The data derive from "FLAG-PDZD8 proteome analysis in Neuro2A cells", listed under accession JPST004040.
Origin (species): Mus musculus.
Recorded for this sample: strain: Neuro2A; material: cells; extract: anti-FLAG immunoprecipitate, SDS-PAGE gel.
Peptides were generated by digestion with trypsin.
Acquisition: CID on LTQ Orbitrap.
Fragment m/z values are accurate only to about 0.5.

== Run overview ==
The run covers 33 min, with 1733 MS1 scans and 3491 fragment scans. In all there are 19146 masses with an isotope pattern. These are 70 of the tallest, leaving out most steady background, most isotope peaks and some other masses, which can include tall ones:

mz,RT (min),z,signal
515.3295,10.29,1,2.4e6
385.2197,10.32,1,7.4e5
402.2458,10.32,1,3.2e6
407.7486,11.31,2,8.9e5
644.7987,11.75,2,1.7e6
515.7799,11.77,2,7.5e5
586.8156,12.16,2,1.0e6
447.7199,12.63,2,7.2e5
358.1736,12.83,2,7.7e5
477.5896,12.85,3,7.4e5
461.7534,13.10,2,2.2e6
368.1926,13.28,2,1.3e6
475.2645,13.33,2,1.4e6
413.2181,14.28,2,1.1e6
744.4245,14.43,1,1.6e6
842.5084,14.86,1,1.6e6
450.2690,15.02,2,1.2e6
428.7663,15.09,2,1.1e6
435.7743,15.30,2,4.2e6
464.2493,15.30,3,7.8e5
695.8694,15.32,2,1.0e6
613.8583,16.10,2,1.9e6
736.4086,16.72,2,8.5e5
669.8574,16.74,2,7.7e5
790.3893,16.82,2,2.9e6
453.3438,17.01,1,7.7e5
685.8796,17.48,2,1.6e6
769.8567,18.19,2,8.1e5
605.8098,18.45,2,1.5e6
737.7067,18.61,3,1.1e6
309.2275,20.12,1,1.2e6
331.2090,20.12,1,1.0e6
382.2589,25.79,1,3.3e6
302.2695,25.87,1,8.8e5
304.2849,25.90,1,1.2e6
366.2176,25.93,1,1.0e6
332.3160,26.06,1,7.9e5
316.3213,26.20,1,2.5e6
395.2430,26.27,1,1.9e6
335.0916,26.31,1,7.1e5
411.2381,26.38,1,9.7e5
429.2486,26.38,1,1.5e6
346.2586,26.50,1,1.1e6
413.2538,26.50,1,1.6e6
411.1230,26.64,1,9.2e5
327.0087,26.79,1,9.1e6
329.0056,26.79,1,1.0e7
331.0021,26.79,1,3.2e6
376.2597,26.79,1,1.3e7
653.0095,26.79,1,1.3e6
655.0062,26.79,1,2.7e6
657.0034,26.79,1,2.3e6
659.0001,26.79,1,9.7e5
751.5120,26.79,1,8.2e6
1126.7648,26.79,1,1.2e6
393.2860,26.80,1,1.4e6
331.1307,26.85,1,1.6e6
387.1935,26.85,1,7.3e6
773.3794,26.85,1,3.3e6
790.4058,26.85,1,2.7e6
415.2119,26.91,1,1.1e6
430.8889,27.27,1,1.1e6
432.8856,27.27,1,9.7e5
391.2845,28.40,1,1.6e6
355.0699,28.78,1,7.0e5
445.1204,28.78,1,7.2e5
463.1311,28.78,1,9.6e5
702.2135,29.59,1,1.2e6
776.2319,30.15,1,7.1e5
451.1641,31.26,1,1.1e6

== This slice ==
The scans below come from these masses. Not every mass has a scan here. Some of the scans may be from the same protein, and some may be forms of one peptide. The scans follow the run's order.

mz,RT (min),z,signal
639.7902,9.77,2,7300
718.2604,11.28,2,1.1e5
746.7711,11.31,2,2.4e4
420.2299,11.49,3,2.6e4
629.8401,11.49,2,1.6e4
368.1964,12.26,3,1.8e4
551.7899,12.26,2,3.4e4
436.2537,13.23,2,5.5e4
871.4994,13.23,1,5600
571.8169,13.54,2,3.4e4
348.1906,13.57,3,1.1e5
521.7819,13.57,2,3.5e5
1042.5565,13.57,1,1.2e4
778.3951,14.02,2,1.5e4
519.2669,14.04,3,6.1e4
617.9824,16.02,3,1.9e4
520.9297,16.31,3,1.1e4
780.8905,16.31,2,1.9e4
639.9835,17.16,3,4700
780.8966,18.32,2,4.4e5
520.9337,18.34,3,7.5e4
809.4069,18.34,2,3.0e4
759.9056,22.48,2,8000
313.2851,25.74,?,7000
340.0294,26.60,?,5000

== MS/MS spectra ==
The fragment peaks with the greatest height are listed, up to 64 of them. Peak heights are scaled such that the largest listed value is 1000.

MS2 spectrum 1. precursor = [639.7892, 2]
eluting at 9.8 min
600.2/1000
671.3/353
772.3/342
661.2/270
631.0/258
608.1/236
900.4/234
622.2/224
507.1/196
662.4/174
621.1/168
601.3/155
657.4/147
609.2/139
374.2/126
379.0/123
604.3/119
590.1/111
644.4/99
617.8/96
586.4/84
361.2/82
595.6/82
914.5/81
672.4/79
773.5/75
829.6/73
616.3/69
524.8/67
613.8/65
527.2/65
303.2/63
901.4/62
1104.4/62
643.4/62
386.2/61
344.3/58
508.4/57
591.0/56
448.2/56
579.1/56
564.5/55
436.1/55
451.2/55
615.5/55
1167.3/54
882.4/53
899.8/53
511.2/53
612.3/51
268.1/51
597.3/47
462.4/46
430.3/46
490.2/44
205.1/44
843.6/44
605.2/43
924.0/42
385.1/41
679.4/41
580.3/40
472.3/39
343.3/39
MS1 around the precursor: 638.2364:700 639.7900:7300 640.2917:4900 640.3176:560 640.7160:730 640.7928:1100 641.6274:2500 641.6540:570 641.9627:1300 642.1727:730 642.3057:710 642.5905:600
ID: (+57.02)-SSM(+15.99)GATAPEAQR (moderate)
From: Protrudin (Zfyve27, Q3TXX3), if the peptide is right
Identified fragments: y_2 (303.2) | y_3 (374.2) | y_5 (600.2) | y_6 (671.3) | y_7 (772.3) | y_9 (900.4) | b_3 (379.0) | b_4 (436.1) | b_5 (507.1) | b_6 (608.1) | b_11 (1104.4) | y_9-H2O (882.4) | b_3-H2O (361.2) | b_6-H2O (590.1) | b_7-H2O (661.2) | precursor-H2O^2 (631.0) | b_6-H2O iso1 (591.0) | y_5 iso1 (601.3) | y_6 iso1 (672.4) | y_7 iso1 (773.5) | y_9 iso1 (901.4)

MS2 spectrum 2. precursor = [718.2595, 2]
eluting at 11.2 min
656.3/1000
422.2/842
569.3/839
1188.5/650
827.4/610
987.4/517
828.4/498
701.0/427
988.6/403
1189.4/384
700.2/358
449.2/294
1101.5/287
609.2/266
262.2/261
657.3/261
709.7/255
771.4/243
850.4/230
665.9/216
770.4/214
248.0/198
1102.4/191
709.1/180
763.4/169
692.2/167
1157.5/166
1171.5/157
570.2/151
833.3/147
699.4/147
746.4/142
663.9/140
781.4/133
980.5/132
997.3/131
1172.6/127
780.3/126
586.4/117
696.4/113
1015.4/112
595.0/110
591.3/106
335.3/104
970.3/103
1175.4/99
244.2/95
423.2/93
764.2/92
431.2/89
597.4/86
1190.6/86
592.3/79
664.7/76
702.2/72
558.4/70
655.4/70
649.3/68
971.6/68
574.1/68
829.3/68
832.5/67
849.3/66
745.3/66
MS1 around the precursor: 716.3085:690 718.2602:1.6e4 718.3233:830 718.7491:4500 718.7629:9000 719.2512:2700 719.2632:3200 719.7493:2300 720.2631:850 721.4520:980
ID: SC(+57.02)SNC(+57.02)GNSFC(+57.02)SR (very high)
From: Protrudin (Zfyve27, Q3TXX3)
Identified fragments: y_2 (262.2) | y_3 (422.2) | y_4 (569.3) | y_5 (656.3) | y_6 (770.4) | y_7 (827.4) | y_8 (987.4) | y_9 (1101.5) | y_10 (1188.5) | y_10^2 (595.0) | b_2 (248.0) | b_4 (449.2) | b_5 (609.2) | b_7 (780.3) | y_2-H2O (244.2) | b_4-H2O (431.2) | b_6-NH3 (649.3) | b_8-H2O (849.3) | b_9-NH3 (997.3) | b_10-NH3 (1157.5) | y_3 iso1 (423.2) | y_4 iso1 (570.2) | y_5 iso1 (657.3) | y_8 iso1 (988.6) | y_9 iso1 (1102.4) | y_10 iso1 (1189.4)

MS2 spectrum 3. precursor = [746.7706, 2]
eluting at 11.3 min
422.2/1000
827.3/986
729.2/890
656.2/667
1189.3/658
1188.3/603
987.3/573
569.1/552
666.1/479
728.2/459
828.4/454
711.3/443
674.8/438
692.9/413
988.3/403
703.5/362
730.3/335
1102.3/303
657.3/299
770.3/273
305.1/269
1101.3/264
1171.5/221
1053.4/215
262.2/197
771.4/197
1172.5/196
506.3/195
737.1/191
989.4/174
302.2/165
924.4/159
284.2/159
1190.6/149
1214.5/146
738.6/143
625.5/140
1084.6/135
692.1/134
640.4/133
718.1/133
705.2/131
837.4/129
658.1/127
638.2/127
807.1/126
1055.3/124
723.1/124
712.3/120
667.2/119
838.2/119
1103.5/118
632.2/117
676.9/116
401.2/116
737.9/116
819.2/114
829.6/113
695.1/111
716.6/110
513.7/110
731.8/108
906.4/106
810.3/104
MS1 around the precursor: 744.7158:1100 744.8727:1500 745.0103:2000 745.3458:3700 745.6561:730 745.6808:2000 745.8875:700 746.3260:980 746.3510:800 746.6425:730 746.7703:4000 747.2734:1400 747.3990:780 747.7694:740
Compared with scan 2, the neutral mass is about 57.02 Da heavier. Shared peaks include that scan's y_3, y_4, y_5, y_6, y_7, y_8, y_9 and y_10. Shifted by that mass: scan 2's b_2 to 305.1, b_5 to 666.1.
ID: (+57.02)-SC(+57.02)SNC(+57.02)GNSFC(+57.02)SR (high)
From: Protrudin (Zfyve27, Q3TXX3)
Identified fragments: y_3 (422.2) | y_4 (569.1) | y_5 (656.2) | y_6 (770.3) | y_7 (827.3) | y_8 (987.3) | y_9 (1101.3) | y_10 (1188.3) | y_11^2 (674.8) | b_2 (305.1) | b_5 (666.1) | b_6 (723.1) | b_6-H2O (705.2) | b_7-H2O (819.2) | a_5 or y_5-H2O (638.2) | y_5 iso1 (657.3) | b_5 iso1 (667.2) | y_7 iso1 (828.4) | y_8 iso1 (988.3)

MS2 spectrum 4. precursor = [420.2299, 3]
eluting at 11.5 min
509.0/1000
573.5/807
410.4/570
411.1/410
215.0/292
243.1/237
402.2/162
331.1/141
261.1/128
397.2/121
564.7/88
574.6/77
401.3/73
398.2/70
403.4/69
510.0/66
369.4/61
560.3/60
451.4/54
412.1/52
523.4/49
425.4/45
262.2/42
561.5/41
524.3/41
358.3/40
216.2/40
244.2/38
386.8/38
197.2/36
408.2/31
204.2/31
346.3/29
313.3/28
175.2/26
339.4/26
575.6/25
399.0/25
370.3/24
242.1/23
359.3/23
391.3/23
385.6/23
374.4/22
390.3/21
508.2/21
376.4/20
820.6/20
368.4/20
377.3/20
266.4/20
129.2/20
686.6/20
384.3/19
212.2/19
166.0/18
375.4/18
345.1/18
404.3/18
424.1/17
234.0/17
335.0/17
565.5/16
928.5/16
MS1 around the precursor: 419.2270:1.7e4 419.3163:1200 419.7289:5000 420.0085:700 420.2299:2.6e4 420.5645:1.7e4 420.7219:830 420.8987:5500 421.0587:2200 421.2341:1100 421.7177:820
ID: IEDELKAERR (high)
From: Leucine-rich repeat flightless-interacting protein 2 (Lrrfip2, Q91WK0)
Identified fragments: y_1 (175.2) | y_2 (331.1) | y_6^2 (386.8) | y_7^2 (451.4) | y_8^2 (509.0) | y_9^2 (573.5) | b_2 (243.1) | b_3 (358.3) | y_2-H2O (313.3) | a_2 or y_5-NH3^3 (215.0) | y_9-H2O^2 or y_9-NH3^2 (564.7)

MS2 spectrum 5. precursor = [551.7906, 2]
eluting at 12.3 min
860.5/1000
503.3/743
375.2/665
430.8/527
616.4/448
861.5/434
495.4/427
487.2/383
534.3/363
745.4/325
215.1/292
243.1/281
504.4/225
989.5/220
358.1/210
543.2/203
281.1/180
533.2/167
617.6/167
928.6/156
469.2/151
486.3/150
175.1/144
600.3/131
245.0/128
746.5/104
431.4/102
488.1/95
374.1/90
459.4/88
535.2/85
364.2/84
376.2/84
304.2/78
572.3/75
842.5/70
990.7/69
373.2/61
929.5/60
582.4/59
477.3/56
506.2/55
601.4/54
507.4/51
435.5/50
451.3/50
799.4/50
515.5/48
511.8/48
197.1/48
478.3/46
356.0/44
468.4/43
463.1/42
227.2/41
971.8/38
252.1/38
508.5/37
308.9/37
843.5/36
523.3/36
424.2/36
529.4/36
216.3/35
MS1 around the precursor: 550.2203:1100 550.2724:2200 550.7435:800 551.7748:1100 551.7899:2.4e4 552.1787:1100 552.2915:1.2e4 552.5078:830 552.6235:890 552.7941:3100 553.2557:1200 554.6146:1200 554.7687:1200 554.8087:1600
Compared with scan 4, the neutral mass is about 156.10 Da lighter. The peaks in common include scan 4's b_2, b_3 and y_1. Moved by the same mass, divided by the ion's charge: scan 4's y_7^2 to 373.2 (y_6^2 here), y_8^2 to 430.8 (y_7^2 here), y_9^2 to 495.4 (y_8^2 here).
ID: IEDELKAER (very high)
From: Leucine-rich repeat flightless-interacting protein 2 (Lrrfip2, Q91WK0)
Identified fragments: y_1 (175.1) | y_2 (304.2) | y_3 (375.2) | y_4 (503.3) | y_4^2 (252.1) | y_5 (616.4) | y_6 (745.4) | y_6^2 (373.2) | y_7 (860.5) | y_7^2 (430.8) | y_8 (989.5) | y_8^2 (495.4) | b_2 (243.1) | b_3 (358.1) | b_4 (487.2) | b_5 (600.3) | b_7 (799.4) | b_8 (928.6) | y_6-H2O^2 (364.2) | y_7-H2O (842.5) | b_4-H2O (469.2) | b_5-H2O (582.4) | a_2 (215.1) | a_5 (572.3) | y_4-NH3 or y_8-H2O^2 (486.3) | y_3 iso1 (376.2) | b_4 iso1 (488.1) | y_4 iso1 (504.4) | b_5 iso1 (601.4) | y_5 iso1 (617.6) | y_6 iso1 (746.5) | y_7-H2O iso1 (843.5) | y_7 iso1 (861.5) | b_8 iso1 (929.5) | y_8 iso1 (990.7)

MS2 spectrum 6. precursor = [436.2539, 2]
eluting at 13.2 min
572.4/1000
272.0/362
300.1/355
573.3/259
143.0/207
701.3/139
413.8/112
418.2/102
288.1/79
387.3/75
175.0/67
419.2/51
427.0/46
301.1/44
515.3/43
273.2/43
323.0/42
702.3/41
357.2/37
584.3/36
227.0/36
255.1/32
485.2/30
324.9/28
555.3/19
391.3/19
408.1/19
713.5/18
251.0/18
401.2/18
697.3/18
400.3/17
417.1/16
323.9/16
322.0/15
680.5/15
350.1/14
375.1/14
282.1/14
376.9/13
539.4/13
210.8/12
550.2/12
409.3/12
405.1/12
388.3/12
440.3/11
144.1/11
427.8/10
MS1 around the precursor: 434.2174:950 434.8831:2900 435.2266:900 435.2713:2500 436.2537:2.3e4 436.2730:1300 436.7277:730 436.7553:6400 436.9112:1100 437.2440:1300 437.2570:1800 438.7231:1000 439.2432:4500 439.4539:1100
ID: (+57.02)-LEGQVLR (high)
From: Leucine-rich repeat flightless-interacting protein 2 (Lrrfip2, Q91WK0)
Identified fragments: y_1 (175.0) | y_2 (288.1) | y_3 (387.3) | y_4 (515.3) | y_5 (572.4) | y_6 (701.3) | b_2 (300.1) | b_3 (357.2) | b_4 (485.2) | b_5 (584.3) | a_1 (143.0) | a_2 (272.0) | y_3 iso1 (388.3) | y_5 iso1 (573.3) | y_6 iso1 (702.3)

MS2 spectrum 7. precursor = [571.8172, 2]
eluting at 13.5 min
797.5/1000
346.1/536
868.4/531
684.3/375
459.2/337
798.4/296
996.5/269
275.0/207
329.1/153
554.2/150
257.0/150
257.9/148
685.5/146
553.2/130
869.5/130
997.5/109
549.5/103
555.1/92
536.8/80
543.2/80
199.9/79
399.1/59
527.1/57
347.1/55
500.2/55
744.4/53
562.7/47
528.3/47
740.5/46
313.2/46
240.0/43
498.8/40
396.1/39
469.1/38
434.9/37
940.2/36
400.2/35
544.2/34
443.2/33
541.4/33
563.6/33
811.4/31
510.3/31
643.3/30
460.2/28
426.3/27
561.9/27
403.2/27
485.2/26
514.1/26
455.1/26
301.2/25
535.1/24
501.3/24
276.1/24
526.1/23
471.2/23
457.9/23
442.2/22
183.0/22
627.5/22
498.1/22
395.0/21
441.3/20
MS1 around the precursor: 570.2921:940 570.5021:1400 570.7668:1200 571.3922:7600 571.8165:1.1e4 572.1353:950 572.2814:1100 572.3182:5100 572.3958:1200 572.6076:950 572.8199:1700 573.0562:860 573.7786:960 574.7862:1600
ID: (+57.02)-ANRTALLAQQ (moderate)
From: Leucine-rich repeat flightless-interacting protein 2 (Lrrfip2, Q91WK0), if the peptide is right
Identified fragments: y_2 (275.0) | y_3 (346.1) | y_4 (459.2) | y_6 (643.3) | y_7 (744.4) | b_3 (399.1) | b_4 (500.2) | b_6 (684.3) | b_7 (797.5) | b_8 (868.4) | b_9 (996.5) | y_2-H2O (257.0) | y_3-NH3 (329.1) | b_5-H2O (553.2) | b_5-NH3 (554.2) | a_5 (543.2) | y_4 iso1 (460.2) | b_4 iso1 (501.3) | b_6 iso1 (685.5) | b_7 iso1 (798.4) | b_8 iso1 (869.5)

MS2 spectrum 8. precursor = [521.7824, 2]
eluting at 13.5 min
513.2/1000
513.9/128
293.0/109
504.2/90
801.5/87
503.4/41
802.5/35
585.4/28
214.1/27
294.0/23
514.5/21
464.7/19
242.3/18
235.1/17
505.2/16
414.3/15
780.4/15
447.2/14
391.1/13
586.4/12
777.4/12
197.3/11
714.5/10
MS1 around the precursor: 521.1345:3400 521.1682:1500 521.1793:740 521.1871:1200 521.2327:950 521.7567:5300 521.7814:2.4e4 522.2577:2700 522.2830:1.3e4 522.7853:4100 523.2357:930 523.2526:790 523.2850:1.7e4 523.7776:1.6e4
ID: QISEYKFK (high)
From: Leucine-rich repeat flightless-interacting protein 2 (Lrrfip2, Q91WK0)
Identified fragments: y_4 (585.4) | y_4^2 (293.0) | y_6 (801.5) | a_2 (214.1) | precursor-H2O^2 (513.2) | y_4 iso1 (586.4) | y_6 iso1 (802.5)

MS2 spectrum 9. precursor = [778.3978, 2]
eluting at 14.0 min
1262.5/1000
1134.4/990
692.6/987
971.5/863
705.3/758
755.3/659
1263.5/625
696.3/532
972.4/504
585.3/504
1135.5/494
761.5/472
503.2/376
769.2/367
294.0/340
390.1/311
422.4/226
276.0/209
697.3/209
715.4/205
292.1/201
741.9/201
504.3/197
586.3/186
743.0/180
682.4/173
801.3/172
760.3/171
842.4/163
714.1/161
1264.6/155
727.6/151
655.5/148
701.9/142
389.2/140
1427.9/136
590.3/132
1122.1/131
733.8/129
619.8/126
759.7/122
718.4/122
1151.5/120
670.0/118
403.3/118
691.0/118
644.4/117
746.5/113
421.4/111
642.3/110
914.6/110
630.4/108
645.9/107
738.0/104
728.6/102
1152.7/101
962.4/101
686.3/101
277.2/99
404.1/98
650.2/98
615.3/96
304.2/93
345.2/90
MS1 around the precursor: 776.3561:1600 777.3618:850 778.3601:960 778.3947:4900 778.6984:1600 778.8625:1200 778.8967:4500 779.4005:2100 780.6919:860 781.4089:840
ID: (+57.02)-DANRQISEYKFK (high)
From: Leucine-rich repeat flightless-interacting protein 2 (Lrrfip2, Q91WK0)
Identified fragments: y_2 (294.0) | y_4 (585.3) | y_6 (801.3) | y_7 (914.6) | y_11^2 (692.6) | b_5 (642.3) | b_6 (755.3) | b_7 (842.4) | b_8 (971.5) | b_9 (1134.4) | b_10 (1262.5) | b_11^2 (705.3) | y_2-H2O (276.0) | y_5-H2O or b_11-H2O^2 (696.3) | precursor-H2O^2 (769.2) | y_4 iso1 (586.3) | b_8 iso1 (972.4) | b_9 iso1 (1135.5) | b_10 iso1 (1263.5)

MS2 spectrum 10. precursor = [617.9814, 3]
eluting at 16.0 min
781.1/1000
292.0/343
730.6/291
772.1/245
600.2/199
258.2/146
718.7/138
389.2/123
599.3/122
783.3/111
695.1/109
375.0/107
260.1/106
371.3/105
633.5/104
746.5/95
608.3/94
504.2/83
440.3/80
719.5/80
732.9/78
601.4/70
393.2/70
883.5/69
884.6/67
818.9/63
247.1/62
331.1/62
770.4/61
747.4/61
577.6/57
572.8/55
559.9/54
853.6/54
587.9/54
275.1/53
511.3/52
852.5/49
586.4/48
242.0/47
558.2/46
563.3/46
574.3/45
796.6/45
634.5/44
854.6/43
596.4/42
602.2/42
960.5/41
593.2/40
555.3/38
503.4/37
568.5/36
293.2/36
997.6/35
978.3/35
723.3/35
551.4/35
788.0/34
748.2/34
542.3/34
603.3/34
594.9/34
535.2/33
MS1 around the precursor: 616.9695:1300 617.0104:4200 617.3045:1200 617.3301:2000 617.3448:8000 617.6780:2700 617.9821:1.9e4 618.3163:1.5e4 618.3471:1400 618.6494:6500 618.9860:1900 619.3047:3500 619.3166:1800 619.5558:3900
ID: YKTAAENAEKIEDELK (very high)
From: Leucine-rich repeat flightless-interacting protein 2 (Lrrfip2, Q91WK0)
Identified fragments: y_2 (260.1) | y_3 (389.2) | y_4 (504.2) | y_5 (633.5) | y_6 (746.5) | y_10^2 (594.9) | y_12^2 (695.1) | y_13^2 (730.6) | y_14^2 (781.1) | b_2 (292.0) | b_3 (393.2) | b_5 (535.2) | b_9 (978.3) | y_14-H2O^2 (772.1) | b_3-H2O (375.0) | y_5 iso1 (634.5)

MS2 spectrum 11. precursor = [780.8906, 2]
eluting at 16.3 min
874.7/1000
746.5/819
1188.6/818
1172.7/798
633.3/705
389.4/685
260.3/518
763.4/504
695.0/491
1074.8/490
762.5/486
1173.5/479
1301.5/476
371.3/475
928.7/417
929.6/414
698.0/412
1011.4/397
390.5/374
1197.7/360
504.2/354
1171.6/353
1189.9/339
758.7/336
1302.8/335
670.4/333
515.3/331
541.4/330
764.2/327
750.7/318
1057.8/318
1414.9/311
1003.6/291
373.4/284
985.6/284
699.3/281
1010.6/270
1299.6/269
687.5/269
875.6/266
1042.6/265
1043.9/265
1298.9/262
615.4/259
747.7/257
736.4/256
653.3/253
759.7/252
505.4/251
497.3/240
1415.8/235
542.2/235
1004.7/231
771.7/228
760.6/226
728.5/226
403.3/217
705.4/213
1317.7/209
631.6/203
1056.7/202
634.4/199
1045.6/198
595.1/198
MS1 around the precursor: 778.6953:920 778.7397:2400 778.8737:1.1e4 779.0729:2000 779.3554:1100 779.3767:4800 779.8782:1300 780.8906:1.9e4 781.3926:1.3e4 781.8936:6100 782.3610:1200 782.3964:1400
Compared with scan 10, this peptide measures about 291.16 Da lighter. Recurring here: that scan's y_2, y_3, y_4, y_5, y_6, y_10^2 and y_12^2. Moved by the same mass: scan 10's b_9 to 687.5 (b_7 here).
ID: TAAENAEKIEDELK (very high)
From: Leucine-rich repeat flightless-interacting protein 2 (Lrrfip2, Q91WK0)
Identified fragments: y_2 (260.3) | y_3 (389.4) | y_4 (504.2) | y_5 (633.3) | y_6 (746.5) | y_7 (874.7) | y_8 (1003.6) | y_9 (1074.8) | y_10 (1188.6) | y_10^2 (595.1) | y_11 (1317.7) | y_12^2 (695.0) | b_4 (373.4) | b_7 (687.5) | b_9 (928.7) | b_11 (1172.7) | b_12 (1301.5) | b_13 (1414.9) | y_5-H2O (615.4) | y_6-H2O (728.5) | y_8-H2O (985.6) | y_9-H2O (1056.7) | b_6-NH3 (541.4) | y_5 iso1 (634.4) | y_7 iso1 (875.6) | y_8 iso1 (1004.7) | b_11 iso1 (1173.5) | b_13 iso1 (1415.8)

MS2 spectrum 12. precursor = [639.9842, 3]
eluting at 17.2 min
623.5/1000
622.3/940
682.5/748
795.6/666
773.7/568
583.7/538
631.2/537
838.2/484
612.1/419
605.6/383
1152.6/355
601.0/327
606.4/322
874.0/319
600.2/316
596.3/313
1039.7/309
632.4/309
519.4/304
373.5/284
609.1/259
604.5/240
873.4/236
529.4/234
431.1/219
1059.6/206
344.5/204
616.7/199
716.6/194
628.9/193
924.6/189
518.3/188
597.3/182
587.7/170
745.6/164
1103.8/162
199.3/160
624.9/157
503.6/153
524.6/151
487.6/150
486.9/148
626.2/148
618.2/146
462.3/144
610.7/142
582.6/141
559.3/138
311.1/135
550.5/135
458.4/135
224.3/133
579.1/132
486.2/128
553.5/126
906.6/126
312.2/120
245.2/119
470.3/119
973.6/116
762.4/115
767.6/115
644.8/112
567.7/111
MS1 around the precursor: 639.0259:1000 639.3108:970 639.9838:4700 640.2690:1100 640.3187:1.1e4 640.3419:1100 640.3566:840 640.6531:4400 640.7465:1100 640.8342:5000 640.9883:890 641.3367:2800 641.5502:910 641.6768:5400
ID: TAAEN(+0.98)AEKIEDELKAER (very low)
From: Leucine-rich repeat flightless-interacting protein 2 (Lrrfip2, Q91WK0), if the peptide is right
Identified fragments: y_6 (745.6) | y_13^2 (773.7) | y_14^2 (838.2) | y_15^2 (873.4) | b_6 (559.3) | b_11^2 (587.7) | b_5-H2O (470.3) | y_6^2 or b_4 (373.5)

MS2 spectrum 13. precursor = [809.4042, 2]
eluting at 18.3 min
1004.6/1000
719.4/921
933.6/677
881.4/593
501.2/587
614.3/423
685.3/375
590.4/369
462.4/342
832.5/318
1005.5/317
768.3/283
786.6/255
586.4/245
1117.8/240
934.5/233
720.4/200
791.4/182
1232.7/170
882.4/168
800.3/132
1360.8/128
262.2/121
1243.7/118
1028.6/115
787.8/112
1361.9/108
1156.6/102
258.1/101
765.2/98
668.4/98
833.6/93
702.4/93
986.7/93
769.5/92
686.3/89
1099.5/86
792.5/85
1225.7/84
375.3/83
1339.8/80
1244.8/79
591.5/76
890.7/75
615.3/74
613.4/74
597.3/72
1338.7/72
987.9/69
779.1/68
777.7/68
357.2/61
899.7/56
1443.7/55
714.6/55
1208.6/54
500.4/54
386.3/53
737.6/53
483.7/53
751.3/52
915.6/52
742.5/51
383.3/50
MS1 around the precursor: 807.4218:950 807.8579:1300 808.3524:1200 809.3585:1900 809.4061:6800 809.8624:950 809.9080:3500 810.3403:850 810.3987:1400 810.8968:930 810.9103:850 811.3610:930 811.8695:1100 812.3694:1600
ID: (+57.02)-AEQDIATLEQSISR (moderate)
From: Leucine-rich repeat flightless-interacting protein 2 (Lrrfip2, Q91WK0), if the peptide is right
Identified fragments: y_2 (262.2) | y_3 (375.3) | y_4 (462.4) | y_5 (590.4) | y_6 (719.4) | y_7 (832.5) | y_8 (933.6) | y_9 (1004.6) | y_10 (1117.8) | y_11 (1232.7) | y_12 (1360.8) | b_2 (258.1) | b_3 (386.3) | b_4 (501.2) | b_5 (614.3) | b_6 (685.3) | b_9 (1028.6) | b_10 (1156.6) | b_11 (1243.7) | b_13 (1443.7) | y_6-NH3 (702.4) | y_8-H2O (915.6) | y_9-H2O (986.7) | b_5-NH3 (597.3) | b_6-NH3 (668.4) | b_7-H2O (768.3) | b_8-H2O (881.4) | b_11-H2O (1225.7) | b_12-H2O (1338.7) | a_5 (586.4) | precursor-H2O^2 (800.3) | y_5 iso1 (591.5) | b_5 iso1 (615.3) | b_6 iso1 (686.3) | y_6 iso1 (720.4) | y_7 iso1 (833.6) | b_8-H2O iso1 (882.4) | y_8 iso1 (934.5) | y_9 iso1 (1005.5) | b_11 iso1 (1244.8) | y_12 iso1 (1361.9)

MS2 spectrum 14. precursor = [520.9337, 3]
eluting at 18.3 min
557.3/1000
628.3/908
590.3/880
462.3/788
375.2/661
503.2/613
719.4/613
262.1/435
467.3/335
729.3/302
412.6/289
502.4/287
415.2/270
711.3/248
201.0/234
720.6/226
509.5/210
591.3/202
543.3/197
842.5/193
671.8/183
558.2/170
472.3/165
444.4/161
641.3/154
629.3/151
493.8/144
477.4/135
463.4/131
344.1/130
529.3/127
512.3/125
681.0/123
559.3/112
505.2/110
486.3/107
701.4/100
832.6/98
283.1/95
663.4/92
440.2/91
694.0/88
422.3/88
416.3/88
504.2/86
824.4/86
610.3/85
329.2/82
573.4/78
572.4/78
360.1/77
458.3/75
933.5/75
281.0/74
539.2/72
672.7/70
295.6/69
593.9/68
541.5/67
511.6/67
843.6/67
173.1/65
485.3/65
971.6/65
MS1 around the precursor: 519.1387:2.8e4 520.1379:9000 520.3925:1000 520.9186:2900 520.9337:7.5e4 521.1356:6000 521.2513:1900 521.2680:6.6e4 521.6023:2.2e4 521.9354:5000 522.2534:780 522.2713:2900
ID: AEQDIATLEQSISR (very high)
From: Leucine-rich repeat flightless-interacting protein 2 (Lrrfip2, Q91WK0)
Identified fragments: y_2 (262.1) | y_3 (375.2) | y_4 (462.3) | y_5 (590.3) | y_5^2 (295.6) | y_6 (719.4) | y_7 (832.6) | y_8 (933.5) | y_8^2 (467.3) | y_9^2 (503.2) | y_12^2 (681.0) | b_2 (201.0) | b_3 (329.2) | b_5 (557.3) | b_6 (628.3) | b_7 (729.3) | b_8 (842.5) | b_9 (971.6) | b_9^2 (486.3) | b_11^2 (593.9) | b_13^2 (694.0) | y_5-H2O (572.4) | y_8-H2O^2 (458.3) | b_5-H2O (539.2) | b_6-H2O (610.3) | b_7-H2O (711.3) | b_8-H2O (824.4) | b_9-H2O^2 (477.4) | b_10-H2O^2 (541.5) | b_12-H2O^2 (641.3) | a_2 (173.1) | a_5 (529.3) | y_4 iso1 (463.4) | b_5 iso1 (558.2) | y_5 iso1 (591.3) | b_6 iso1 (629.3) | y_6 iso1 (720.6) | b_8 iso1 (843.6)

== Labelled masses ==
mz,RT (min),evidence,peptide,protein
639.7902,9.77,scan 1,(+57.02)-SSM(+15.99)GATAPEAQR (uncertain),"Zfyve27, if the peptide is right"
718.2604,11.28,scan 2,SC(+57.02)SNC(+57.02)GNSFC(+57.02)SR,Zfyve27
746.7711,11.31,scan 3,(+57.02)-SC(+57.02)SNC(+57.02)GNSFC(+57.02)SR,Zfyve27
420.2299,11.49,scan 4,IEDELKAERR,Lrrfip2
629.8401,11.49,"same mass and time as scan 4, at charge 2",IEDELKAERR,Lrrfip2
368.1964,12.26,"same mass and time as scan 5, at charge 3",IEDELKAER,Lrrfip2
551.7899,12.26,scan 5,IEDELKAER,Lrrfip2
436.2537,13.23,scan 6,(+57.02)-LEGQVLR,Lrrfip2
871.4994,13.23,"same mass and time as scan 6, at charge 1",(+57.02)-LEGQVLR,Lrrfip2
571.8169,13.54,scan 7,(+57.02)-ANRTALLAQQ (uncertain),"Lrrfip2, if the peptide is right"
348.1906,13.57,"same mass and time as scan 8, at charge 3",QISEYKFK,Lrrfip2
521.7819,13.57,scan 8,QISEYKFK,Lrrfip2
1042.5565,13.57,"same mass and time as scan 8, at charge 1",QISEYKFK,Lrrfip2
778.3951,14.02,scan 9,(+57.02)-DANRQISEYKFK,Lrrfip2
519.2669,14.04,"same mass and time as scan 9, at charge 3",(+57.02)-DANRQISEYKFK,Lrrfip2
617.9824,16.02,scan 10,YKTAAENAEKIEDELK,Lrrfip2
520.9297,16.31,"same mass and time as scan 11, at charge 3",TAAENAEKIEDELK,Lrrfip2
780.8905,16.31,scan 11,TAAENAEKIEDELK,Lrrfip2
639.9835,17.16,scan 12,TAAEN(+0.98)AEKIEDELKAER (only a guess),"Lrrfip2, if the peptide is right"
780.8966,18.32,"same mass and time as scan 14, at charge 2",AEQDIATLEQSISR,Lrrfip2
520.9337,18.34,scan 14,AEQDIATLEQSISR,Lrrfip2
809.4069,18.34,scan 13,(+57.02)-AEQDIATLEQSISR (uncertain),"Lrrfip2, if the peptide is right"
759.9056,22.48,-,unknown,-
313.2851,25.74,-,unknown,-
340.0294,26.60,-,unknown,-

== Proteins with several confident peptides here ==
- Scans 4, 5, 6, 8, 9, 10, 11 and 14: 8 peptides of Leucine-rich repeat flightless-interacting protein 2 (Lrrfip2, Q91WK0). These scans cover residues 319-330 and 334-374 of its 415 residues. Scans 7, 12 and 13 may belong here too.